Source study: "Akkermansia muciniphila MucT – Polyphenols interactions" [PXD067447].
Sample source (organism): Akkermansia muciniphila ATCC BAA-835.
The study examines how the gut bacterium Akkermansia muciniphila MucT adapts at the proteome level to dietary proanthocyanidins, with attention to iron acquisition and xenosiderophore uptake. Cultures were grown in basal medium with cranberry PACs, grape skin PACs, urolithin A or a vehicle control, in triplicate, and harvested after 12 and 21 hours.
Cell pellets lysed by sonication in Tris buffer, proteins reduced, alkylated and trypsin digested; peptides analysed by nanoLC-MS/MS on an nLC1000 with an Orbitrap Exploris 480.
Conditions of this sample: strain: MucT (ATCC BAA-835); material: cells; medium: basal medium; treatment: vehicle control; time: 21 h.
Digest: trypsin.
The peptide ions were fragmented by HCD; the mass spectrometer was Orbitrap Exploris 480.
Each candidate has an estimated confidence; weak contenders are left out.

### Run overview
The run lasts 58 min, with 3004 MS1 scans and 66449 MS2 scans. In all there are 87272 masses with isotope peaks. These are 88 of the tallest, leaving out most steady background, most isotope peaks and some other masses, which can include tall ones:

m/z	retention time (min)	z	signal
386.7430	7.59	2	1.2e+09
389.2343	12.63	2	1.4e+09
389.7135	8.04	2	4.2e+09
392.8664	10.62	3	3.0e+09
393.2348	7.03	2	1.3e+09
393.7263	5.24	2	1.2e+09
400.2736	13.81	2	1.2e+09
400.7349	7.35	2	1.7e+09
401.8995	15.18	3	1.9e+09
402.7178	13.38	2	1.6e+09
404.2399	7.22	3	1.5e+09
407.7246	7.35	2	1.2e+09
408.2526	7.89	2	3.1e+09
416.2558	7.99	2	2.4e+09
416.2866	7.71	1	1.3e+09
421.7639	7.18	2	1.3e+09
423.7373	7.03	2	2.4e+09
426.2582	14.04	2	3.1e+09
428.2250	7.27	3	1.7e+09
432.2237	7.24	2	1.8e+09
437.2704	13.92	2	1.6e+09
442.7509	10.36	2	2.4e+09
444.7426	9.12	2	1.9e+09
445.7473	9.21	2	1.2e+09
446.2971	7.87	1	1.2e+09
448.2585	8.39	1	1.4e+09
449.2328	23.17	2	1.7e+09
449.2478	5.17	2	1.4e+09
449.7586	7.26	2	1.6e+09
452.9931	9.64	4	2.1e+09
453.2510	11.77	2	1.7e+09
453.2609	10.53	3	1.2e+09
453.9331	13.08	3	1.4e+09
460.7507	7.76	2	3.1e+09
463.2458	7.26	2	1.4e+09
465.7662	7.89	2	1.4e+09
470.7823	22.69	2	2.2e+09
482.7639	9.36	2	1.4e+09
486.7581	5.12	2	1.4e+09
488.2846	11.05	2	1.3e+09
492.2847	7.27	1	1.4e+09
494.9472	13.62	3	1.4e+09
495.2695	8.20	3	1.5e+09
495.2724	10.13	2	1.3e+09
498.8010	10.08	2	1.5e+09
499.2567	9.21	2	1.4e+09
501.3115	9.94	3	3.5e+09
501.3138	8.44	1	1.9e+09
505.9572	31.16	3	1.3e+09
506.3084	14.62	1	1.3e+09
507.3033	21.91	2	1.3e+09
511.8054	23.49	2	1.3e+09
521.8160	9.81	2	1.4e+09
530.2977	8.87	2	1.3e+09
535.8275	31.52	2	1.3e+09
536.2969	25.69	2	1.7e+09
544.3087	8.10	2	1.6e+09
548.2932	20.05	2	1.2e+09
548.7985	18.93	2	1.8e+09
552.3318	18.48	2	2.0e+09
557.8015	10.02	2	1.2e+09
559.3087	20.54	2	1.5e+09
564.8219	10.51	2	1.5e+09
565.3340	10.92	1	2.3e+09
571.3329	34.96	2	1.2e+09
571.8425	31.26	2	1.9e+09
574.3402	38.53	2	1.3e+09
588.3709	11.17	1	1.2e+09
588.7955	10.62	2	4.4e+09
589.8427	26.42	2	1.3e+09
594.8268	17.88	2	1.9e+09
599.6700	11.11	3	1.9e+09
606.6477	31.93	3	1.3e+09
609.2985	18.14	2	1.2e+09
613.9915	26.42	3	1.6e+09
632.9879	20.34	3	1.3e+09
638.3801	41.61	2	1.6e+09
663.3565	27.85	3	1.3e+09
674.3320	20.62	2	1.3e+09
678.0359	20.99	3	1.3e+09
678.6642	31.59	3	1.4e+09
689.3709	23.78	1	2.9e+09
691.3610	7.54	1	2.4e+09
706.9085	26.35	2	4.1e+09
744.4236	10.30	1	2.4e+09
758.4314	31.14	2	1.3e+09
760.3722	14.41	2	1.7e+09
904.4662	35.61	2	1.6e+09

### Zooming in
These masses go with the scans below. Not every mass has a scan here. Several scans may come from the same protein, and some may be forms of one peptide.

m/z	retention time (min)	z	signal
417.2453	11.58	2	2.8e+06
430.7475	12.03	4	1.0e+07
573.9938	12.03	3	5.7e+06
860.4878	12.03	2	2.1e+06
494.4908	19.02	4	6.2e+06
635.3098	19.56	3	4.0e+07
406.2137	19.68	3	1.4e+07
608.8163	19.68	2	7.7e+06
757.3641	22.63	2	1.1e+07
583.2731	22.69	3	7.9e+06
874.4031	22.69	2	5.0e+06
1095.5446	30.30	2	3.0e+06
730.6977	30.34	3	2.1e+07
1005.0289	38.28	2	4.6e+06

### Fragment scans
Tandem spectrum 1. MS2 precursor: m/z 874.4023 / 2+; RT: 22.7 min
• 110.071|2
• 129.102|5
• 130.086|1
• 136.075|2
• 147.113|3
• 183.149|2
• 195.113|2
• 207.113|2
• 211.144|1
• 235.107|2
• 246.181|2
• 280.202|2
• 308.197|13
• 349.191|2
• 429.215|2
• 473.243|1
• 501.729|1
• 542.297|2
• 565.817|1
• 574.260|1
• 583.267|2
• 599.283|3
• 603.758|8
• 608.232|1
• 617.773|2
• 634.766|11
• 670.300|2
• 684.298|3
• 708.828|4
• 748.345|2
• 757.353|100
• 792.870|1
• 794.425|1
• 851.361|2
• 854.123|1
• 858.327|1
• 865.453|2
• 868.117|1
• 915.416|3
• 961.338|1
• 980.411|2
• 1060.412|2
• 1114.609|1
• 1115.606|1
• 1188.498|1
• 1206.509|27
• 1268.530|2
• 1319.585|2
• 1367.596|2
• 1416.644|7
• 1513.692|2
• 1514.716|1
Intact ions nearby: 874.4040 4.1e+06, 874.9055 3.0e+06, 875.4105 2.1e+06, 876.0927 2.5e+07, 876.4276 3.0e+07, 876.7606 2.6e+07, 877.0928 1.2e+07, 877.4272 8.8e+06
Sequence: YAPPIPEEHDSYCVK, probability 0.99
Source protein: Uncharacterized protein (Amuc_0283, B2UMR9)
Fragment ions:
| m/z | ion |
|---|---|
| 110.071 | immonium H |
| 129.102 | y1-H2O |
| 130.086 | y1-NH3 |
| 136.075 | immonium Y |
| 147.113 | y1 |
| 183.149 | internal PI-CO |
| 195.113 | internal PP |
| 207.113 | a2 |
| 211.144 | internal PI |
| 235.107 | b2 |
| 246.181 | y2 |
| 308.197 | internal PPI |
| 349.191 | y3 |
| 429.215 | b4 |
| 542.297 | b5 |
| 599.283 | y5 |
| 603.758 | y10++ |
| 608.232 | internal PEEHD |
| 708.828 | y12++ |
| 748.345 | y13-H2O++ |
| 757.353 | y13++ |
| 792.870 | y14++ |
| 851.361 | y7 |
| 980.411 | y8 |
| 1188.498 | y10-H2O |
| 1206.509 | y10 |
| 1319.585 | y11 |
| 1416.644 | y12 |
| 1513.692 | y13 |

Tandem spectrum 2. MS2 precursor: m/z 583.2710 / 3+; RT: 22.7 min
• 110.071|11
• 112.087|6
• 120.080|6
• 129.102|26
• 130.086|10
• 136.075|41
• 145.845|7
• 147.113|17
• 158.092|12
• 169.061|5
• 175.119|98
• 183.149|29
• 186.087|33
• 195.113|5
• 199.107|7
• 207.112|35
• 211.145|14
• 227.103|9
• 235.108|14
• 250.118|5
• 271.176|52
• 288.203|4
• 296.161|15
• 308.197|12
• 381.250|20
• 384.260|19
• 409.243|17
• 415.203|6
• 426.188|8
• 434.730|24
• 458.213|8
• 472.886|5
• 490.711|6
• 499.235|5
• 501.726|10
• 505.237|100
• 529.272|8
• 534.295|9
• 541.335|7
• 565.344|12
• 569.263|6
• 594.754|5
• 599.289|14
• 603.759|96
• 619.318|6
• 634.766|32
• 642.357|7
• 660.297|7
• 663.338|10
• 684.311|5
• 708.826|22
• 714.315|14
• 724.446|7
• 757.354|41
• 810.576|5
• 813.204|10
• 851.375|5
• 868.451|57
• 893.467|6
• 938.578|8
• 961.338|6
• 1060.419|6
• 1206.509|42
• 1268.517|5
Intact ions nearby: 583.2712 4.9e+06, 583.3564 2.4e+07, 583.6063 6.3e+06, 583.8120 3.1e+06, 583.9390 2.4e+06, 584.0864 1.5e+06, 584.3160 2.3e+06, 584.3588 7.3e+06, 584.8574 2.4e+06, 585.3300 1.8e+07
Same neutral mass as scan 1, in a different charge state and at about the same time. The peaks in common include scan 1's b2, y1, y5, y7, y10, y10++, y12++ and y13++.
Sequence: YAPPIPEEHDSYCVK, probability 0.98
Source protein: Uncharacterized protein (Amuc_0283, B2UMR9)
Fragment ions:
| m/z | ion |
|---|---|
| 110.071 | immonium H |
| 129.102 | y1-H2O |
| 130.086 | y1-NH3 |
| 136.075 | immonium Y |
| 147.113 | y1 |
| 207.112 | a2 |
| 235.108 | b2 |
| 308.197 | internal PPI |
| 426.188 | y7++ |
| 472.886 | y12+++ |
| 490.711 | y8++ |
| 505.237 | y13+++ |
| 534.295 | internal PPIPE |
| 594.754 | y10-H2O++ |
| 599.289 | y5 |
| 603.759 | y10++ |
| 660.297 | y11++ |
| 663.338 | internal PPIPEE |
| 708.826 | y12++ |
| 714.315 | y6 |
| 757.354 | y13++ |
| 851.375 | y7 |
| 1206.509 | y10 |

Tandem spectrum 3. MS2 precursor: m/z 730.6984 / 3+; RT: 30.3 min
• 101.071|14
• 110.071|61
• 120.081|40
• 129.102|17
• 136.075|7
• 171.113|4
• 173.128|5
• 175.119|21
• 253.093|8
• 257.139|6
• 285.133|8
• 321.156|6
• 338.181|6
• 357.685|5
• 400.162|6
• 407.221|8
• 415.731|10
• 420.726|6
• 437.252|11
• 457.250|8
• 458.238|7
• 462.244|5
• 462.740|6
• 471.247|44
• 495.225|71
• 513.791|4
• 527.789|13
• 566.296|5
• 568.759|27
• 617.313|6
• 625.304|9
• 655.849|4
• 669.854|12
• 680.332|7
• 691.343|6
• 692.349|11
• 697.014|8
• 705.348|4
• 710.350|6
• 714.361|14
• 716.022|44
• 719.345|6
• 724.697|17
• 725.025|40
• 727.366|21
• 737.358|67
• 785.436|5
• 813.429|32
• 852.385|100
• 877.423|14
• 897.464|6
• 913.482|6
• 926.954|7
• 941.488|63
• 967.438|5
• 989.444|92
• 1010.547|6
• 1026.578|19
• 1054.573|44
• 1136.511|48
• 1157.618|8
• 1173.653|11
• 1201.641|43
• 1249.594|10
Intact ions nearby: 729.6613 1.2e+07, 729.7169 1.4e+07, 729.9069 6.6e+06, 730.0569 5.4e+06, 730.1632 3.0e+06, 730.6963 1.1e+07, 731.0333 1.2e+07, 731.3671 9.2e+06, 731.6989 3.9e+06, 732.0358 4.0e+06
Sequence: TPERVMVQIFHDGNEVYR, probability 0.99
Source protein: Uncharacterized protein (Amuc_0283, B2UMR9)
Fragment ions:
| m/z | ion |
|---|---|
| 101.071 | immonium Q |
| 110.071 | immonium H |
| 120.081 | immonium F |
| 136.075 | immonium Y |
| 171.113 | a2 |
| 175.119 | y1 |
| 253.093 | internal HD |
| 257.139 | internal FH-CO |
| 285.133 | internal FH |
| 321.156 | y2-NH3 |
| 338.181 | y2 |
| 357.685 | b6++ |
| 400.162 | internal FHD |
| 407.221 | b7++ |
| 437.252 | y3 |
| 462.244 | b8-H2O++ |
| 471.247 | b8++ |
| 495.225 | y8++ |
| 527.789 | b9++ |
| 566.296 | y4 |
| 568.759 | y9++ |
| 625.304 | y10++ |
| 669.854 | b11++ |
| 680.332 | y5 |
| 697.014 | y17+++ |
| 714.361 | b6 |
| 719.345 | y6-H2O |
| 724.697 | precursor-H2O+++ |
| 725.025 | precursor-NH3+++ |
| 727.366 | b12++ |
| 737.358 | y6 |
| 785.436 | a7 |
| 813.429 | b7 |
| 852.385 | y7 |
| 877.423 | b15++ |
| 926.954 | b16++ |
| 941.488 | b8 |
| 989.444 | y8 |
| 1026.578 | a9 |
| 1054.573 | b9 |
| 1136.511 | y9 |
| 1173.653 | a10 |
| 1201.641 | b10 |
| 1249.594 | y10 |

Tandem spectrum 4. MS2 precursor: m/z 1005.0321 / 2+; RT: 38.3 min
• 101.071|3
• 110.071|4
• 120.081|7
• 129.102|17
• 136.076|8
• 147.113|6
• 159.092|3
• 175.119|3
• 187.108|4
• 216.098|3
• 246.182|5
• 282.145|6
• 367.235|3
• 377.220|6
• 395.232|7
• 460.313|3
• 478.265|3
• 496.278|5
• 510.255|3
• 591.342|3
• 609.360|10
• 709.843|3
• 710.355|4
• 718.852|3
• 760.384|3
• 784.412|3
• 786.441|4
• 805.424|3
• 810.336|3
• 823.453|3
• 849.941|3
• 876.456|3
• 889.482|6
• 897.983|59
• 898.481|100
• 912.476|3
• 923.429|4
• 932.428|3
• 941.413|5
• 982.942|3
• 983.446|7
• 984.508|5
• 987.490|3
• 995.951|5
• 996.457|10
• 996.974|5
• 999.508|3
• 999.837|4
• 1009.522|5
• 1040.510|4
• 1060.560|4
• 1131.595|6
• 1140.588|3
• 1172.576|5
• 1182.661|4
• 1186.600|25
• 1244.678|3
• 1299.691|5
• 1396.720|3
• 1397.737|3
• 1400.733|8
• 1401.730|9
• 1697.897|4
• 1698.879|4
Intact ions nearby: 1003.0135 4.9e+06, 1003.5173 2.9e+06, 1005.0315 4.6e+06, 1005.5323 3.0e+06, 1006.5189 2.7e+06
Sequence: DVPPSITLPTSDYYTIVK, probability 0.99
Source protein: Uncharacterized protein (Amuc_0283, B2UMR9)
Fragment ions:
| m/z | ion |
|---|---|
| 129.102 | y1-H2O |
| 136.076 | immonium Y |
| 147.113 | y1 |
| 187.108 | a2 |
| 246.182 | y2 |
| 282.145 | internal PPS |
| 395.232 | internal PPSI |
| 460.313 | y4 |
| 496.278 | internal PPSIT |
| 609.360 | internal PPSITL |
| 786.441 | y6 |
| 823.453 | b8 |
| 897.983 | y16++ |
| 898.481 | y16++ iso1 |
| 1186.600 | y10 |
| 1299.691 | y11 |
| 1400.733 | y12 |
| 1401.730 | y12 iso1 |
| 1697.897 | y15 |

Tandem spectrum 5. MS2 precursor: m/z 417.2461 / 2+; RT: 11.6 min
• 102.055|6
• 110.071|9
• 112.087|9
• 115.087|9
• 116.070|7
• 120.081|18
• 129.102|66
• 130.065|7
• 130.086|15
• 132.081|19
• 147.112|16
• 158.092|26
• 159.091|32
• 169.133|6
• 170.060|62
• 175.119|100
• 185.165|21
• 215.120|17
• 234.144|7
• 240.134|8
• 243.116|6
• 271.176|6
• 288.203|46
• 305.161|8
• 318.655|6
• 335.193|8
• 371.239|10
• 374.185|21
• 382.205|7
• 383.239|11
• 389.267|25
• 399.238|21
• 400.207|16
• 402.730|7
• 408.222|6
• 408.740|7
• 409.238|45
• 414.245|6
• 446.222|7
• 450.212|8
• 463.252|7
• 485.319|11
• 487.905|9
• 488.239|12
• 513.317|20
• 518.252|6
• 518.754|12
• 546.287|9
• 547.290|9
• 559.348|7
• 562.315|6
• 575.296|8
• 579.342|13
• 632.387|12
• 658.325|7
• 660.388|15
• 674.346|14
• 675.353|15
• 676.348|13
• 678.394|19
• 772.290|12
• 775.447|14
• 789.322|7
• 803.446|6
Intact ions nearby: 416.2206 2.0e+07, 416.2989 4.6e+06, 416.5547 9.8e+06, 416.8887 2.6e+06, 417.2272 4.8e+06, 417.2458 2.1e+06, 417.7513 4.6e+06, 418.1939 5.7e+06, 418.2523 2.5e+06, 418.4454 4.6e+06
Sequence: unidentified

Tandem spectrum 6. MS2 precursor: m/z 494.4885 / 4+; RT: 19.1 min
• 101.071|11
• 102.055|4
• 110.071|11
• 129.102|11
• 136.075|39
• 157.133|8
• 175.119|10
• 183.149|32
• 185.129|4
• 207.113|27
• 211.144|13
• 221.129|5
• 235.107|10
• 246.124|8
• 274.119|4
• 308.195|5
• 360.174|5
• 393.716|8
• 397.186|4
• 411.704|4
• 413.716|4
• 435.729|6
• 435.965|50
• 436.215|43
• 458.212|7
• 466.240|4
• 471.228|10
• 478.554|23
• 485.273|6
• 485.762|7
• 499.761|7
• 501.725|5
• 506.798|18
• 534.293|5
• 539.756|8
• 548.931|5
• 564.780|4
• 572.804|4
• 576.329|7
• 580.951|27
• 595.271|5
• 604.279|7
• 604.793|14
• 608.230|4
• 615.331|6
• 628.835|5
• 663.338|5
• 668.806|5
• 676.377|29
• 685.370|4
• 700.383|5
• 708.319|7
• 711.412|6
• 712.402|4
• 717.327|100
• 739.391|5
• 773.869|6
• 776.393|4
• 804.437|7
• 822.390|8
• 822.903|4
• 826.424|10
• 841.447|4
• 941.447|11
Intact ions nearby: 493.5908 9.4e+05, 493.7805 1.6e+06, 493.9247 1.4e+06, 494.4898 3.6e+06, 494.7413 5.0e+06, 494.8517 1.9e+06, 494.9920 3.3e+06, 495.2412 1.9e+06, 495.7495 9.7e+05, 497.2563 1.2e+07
Compared with scan 2, this peptide measures about 227.13 Da heavier. The peaks in common include scan 2's b2. Shifted by that mass, divided by the ion's charge: scan 2's y5 to 826.424 (y6 here), y6 to 941.447 (y7 here), y7++ to 539.756 (y8++ here), y8++ to 604.279 (y9++ here), y10++ to 717.327 (y11++ here).
Sequence: YAPPIPEEHDSYC(pam)VKR, probability 0.75; else none of these, probability 0.25
Source protein: Uncharacterized protein (Amuc_0283, B2UMR9), if the peptide is right
Fragment ions:
| m/z | ion |
|---|---|
| 102.055 | immonium E |
| 110.071 | immonium H |
| 136.075 | immonium Y |
| 175.119 | y1 |
| 183.149 | internal PI-CO |
| 207.113 | a2 |
| 211.144 | internal PI |
| 235.107 | b2 |
| 308.195 | internal PPI |
| 360.174 | y8+++ |
| 411.704 | y13++++ |
| 413.716 | y6++ |
| 435.965 | y14++++ |
| 436.215 | y14++++ iso1 |
| 471.228 | y7++ |
| 478.554 | y11+++ |
| 534.293 | internal PPIPE |
| 539.756 | y8++ |
| 576.329 | y4 |
| 580.951 | y14+++ |
| 595.271 | y9-H2O++ |
| 604.279 | y9++ |
| 608.230 | internal PEEHD |
| 663.338 | internal PPIPEE |
| 668.806 | y10++ |
| 708.319 | y11-H2O++ |
| 717.327 | y11++ |
| 739.391 | y5 |
| 773.869 | y12++ |
| 822.390 | y13++ |
| 826.424 | y6 |
| 941.447 | y7 |

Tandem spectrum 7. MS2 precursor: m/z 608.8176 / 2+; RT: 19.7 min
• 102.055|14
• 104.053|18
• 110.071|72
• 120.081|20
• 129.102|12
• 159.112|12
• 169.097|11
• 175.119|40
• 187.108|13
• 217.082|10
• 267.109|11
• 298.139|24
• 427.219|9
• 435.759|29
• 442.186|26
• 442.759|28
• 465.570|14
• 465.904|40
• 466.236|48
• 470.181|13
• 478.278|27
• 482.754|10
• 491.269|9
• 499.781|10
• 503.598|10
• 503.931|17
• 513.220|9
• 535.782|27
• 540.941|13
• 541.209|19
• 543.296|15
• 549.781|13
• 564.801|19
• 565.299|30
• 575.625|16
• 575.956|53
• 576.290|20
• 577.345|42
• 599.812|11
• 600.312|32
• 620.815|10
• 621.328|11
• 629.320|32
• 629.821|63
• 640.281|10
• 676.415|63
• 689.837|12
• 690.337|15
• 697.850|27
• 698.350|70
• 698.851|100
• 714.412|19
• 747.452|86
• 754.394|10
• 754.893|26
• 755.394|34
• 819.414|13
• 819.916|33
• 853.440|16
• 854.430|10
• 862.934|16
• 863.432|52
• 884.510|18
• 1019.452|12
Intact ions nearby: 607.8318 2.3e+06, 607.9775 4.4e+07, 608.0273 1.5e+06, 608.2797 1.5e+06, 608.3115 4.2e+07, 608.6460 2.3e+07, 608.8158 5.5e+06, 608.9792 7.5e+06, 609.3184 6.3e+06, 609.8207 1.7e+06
Sequence: MSNHAVVGVFR, probability 0.99
Source protein: Uncharacterized protein (Amuc_0283, B2UMR9)
Fragment ions:
| m/z | ion |
|---|---|
| 104.053 | immonium M |
| 110.071 | immonium H |
| 120.081 | immonium F |
| 175.119 | y1 |
| 442.186 | a4 |
| 442.759 | y8++ |
| 470.181 | b4 |
| 478.278 | y4 |
| 491.269 | y9-NH3++ |
| 499.781 | y9++ |
| 543.296 | y10++ |
| 577.345 | y5 |
| 599.812 | precursor-H2O++ |
| 640.281 | b6 |
| 676.415 | y6 |
| 747.452 | y7 |
| 884.510 | y8 |

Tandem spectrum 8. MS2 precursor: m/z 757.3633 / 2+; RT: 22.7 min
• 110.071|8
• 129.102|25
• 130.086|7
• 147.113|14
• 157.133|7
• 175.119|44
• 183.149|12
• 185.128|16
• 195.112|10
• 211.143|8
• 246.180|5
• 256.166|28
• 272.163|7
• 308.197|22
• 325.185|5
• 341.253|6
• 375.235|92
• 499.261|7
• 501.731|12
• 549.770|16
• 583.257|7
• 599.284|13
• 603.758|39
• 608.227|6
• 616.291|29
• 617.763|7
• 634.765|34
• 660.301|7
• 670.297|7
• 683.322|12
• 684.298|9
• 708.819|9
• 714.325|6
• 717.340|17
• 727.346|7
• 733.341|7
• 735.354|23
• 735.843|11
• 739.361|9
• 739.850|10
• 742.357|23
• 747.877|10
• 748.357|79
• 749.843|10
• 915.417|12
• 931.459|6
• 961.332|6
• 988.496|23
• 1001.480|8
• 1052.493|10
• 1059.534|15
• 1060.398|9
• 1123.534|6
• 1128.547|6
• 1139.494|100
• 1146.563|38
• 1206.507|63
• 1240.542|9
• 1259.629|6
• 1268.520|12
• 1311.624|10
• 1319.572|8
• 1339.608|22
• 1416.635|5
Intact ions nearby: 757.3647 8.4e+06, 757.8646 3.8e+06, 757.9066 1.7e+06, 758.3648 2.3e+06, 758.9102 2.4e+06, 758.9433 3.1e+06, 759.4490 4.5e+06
Relative to scan 1, the neutral mass is about 234.08 Da lighter. Recurring here: scan 1's y1, y2, y5, y10, y10++, y12 and y12++.
Sequence: PPIPEEHDSYCVK, probability 0.90
Source protein: Uncharacterized protein (Amuc_0283, B2UMR9)
Fragment ions:
| m/z | ion |
|---|---|
| 110.071 | immonium H |
| 129.102 | y1-H2O |
| 130.086 | y1-NH3 |
| 147.113 | y1 |
| 195.112 | b2 |
| 246.180 | y2 |
| 308.197 | b3 |
| 501.731 | b9++ |
| 583.257 | b10++ |
| 599.284 | y5 |
| 603.758 | y10++ |
| 608.227 | internal PEEHD |
| 634.765 | b11++ |
| 660.301 | y11++ |
| 684.298 | b12++ |
| 708.819 | y12++ |
| 915.417 | b8 |
| 1206.507 | y10 |
| 1268.520 | b11 |
| 1416.635 | y12 |

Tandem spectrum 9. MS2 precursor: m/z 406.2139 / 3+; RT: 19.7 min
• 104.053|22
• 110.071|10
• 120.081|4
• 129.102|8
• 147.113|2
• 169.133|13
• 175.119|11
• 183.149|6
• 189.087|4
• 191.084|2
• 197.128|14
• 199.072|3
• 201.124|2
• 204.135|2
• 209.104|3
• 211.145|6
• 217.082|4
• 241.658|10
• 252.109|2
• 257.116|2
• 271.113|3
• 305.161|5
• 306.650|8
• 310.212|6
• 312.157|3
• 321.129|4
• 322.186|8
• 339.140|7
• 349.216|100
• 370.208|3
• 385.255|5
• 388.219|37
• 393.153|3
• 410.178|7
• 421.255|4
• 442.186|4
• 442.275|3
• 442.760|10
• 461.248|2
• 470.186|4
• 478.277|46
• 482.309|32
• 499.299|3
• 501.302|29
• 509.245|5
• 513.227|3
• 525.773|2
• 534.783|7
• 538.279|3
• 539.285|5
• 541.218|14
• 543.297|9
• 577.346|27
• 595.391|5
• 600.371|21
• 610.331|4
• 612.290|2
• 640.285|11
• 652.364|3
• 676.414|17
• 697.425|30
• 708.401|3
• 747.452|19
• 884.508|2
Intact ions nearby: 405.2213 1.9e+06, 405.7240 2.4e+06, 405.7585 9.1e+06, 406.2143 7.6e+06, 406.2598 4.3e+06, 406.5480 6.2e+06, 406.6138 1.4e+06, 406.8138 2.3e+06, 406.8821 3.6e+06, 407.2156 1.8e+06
The same neutral mass as scan 7, at another charge and at about the same time. The peaks in common include scan 7's y1, y4, y5, y6, y7, y8, y8++ and y10++.
Sequence: MSNHAVVGVFR, probability 0.99
Source protein: Uncharacterized protein (Amuc_0283, B2UMR9)
Fragment ions:
| m/z | ion |
|---|---|
| 104.053 | immonium M |
| 110.071 | immonium H |
| 120.081 | immonium F |
| 175.119 | y1 |
| 191.084 | a2 |
| 271.113 | b5++ |
| 305.161 | y2-NH3 |
| 321.129 | internal SNH-H2O |
| 322.186 | y2 |
| 339.140 | internal SNH |
| 410.178 | internal SNHA |
| 421.255 | y3 |
| 442.186 | a4 |
| 442.760 | y8++ |
| 461.248 | y4-NH3 |
| 470.186 | b4 |
| 478.277 | y4 |
| 513.227 | a5 |
| 534.783 | y10-NH3++ |
| 541.218 | b5 |
| 543.297 | y10++ |
| 577.346 | y5 |
| 612.290 | a6 |
| 640.285 | b6 |
| 676.414 | y6 |
| 747.452 | y7 |
| 884.508 | y8 |
Looks chimeric with: IPVLPSGK [z=2] - y1 147.113, y2 204.135, b2 211.145, b3 310.212, y4 388.219, y5 501.302, y6 600.371, y7 697.425

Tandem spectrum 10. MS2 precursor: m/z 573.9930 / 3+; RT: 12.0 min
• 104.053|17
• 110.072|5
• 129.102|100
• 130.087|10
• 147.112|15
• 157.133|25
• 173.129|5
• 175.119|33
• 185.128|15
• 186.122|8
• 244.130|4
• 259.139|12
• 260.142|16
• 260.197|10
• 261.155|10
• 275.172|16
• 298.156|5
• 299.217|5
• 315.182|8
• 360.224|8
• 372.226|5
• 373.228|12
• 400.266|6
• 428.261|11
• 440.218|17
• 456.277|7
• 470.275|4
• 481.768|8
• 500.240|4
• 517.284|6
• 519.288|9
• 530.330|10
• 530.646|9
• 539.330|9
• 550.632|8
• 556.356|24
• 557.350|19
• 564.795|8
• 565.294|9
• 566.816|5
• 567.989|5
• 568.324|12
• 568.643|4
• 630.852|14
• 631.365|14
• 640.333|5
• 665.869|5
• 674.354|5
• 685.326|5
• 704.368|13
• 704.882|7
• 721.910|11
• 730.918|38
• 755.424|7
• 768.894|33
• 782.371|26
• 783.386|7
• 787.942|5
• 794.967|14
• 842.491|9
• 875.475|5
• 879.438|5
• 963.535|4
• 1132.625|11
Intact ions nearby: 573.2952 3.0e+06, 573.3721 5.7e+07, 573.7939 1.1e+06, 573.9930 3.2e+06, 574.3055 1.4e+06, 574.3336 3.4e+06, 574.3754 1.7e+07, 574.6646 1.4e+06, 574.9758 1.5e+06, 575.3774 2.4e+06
Sequence: MKSIKGTETEKNLLK, probability 0.99
Source protein: Rubrerythrin (Amuc_2072, B2UPB0)
Fragment ions:
| m/z | ion |
|---|---|
| 104.053 | immonium M |
| 129.102 | y1-H2O |
| 130.087 | y1-NH3 |
| 147.112 | y1 |
| 260.142 | b2 |
| 260.197 | y2 |
| 566.816 | y10++ |
| 567.989 | precursor-H2O+++ |
| 568.324 | precursor-NH3+++ |
| 630.852 | y11++ |
| 674.354 | b12++ |
| 721.910 | y13-H2O++ |
| 730.918 | y13++ |
| 794.967 | y14++ |
| 875.475 | b8 |
| 1132.625 | y10 |

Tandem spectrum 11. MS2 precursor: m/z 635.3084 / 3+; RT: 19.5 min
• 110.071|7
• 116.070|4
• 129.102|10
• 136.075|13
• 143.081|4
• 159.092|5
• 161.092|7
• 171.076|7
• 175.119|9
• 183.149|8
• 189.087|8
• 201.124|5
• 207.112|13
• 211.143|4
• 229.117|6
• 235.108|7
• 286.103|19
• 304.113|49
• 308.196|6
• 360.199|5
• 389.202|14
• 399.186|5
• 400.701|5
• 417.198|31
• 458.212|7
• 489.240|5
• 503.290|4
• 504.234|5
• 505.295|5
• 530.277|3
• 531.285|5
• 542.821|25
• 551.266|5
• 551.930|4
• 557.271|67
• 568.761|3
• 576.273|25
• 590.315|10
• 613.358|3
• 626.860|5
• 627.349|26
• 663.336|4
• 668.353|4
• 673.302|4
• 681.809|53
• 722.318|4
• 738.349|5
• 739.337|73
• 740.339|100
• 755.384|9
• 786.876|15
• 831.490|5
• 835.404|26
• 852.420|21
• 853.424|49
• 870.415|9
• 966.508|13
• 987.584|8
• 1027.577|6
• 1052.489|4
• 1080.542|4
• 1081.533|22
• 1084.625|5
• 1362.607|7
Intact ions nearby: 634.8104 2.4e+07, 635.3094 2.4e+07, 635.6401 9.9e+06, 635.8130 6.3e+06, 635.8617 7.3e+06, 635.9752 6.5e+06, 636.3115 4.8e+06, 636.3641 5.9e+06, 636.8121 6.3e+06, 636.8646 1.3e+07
Compared with scan 2, this peptide measures about 156.11 Da heavier. Shared peaks include scan 2's b2. Moved by the same mass, divided by the ion's charge: that scan's y5 to 755.384 (y6 here), y6 to 870.415 (y7 here), y8++ to 568.761 (y9++ here), y10 to 1362.607 (y11 here), y10++ to 681.809 (y11++ here).
Sequence: YAPPIPEEHDSYCVKR, probability 0.99
Source protein: Uncharacterized protein (Amuc_0283, B2UMR9)
Fragment ions:
| m/z | ion |
|---|---|
| 110.071 | immonium H |
| 136.075 | immonium Y |
| 175.119 | y1 |
| 207.112 | a2 |
| 235.108 | b2 |
| 308.196 | internal PPI |
| 505.295 | y4 |
| 557.271 | y14+++ |
| 568.761 | y9++ |
| 663.336 | internal PPIPEE |
| 668.353 | y5 |
| 681.809 | y11++ |
| 738.349 | y12++ |
| 755.384 | y6 |
| 786.876 | y13++ |
| 835.404 | y14++ |
| 870.415 | y7 |
| 1362.607 | y11 |
Looks chimeric with: STDLIYSEQGR [z=2] - b2 189.087, b3 304.113, y3 360.199, b4 417.198, y4 489.240, y5 576.273, y6 739.337, y7 852.420

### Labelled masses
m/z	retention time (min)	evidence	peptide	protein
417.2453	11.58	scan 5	no label	-
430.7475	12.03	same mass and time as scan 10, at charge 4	MKSIKGTETEKNLLK	Rubrerythrin (B2UPB0)
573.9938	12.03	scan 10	MKSIKGTETEKNLLK	Rubrerythrin (B2UPB0)
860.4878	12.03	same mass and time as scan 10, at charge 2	MKSIKGTETEKNLLK	Rubrerythrin (B2UPB0)
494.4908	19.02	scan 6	YAPPIPEEHDSYC(pam)VKR (uncertain)	Uncharacterized protein (B2UMR9), if the peptide is right
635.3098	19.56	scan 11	YAPPIPEEHDSYCVKR	Uncharacterized protein (B2UMR9)
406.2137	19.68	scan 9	MSNHAVVGVFR	Uncharacterized protein (B2UMR9)
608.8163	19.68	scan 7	MSNHAVVGVFR	Uncharacterized protein (B2UMR9)
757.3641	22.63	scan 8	PPIPEEHDSYCVK	Uncharacterized protein (B2UMR9)
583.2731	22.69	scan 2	YAPPIPEEHDSYCVK	Uncharacterized protein (B2UMR9)
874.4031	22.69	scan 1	YAPPIPEEHDSYCVK	Uncharacterized protein (B2UMR9)
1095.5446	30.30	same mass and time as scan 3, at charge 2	TPERVMVQIFHDGNEVYR	Uncharacterized protein (B2UMR9)
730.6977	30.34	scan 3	TPERVMVQIFHDGNEVYR	Uncharacterized protein (B2UMR9)
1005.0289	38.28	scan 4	DVPPSITLPTSDYYTIVK	Uncharacterized protein (B2UMR9)

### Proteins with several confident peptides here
- Scans 1, 2, 3, 4, 7, 8, 9 and 11: 6 peptides of Uncharacterized protein (Amuc_0283, B2UMR9). These scans cover residues 5-33 and 45-78 of its 87 residues. Scan 6 may belong here too.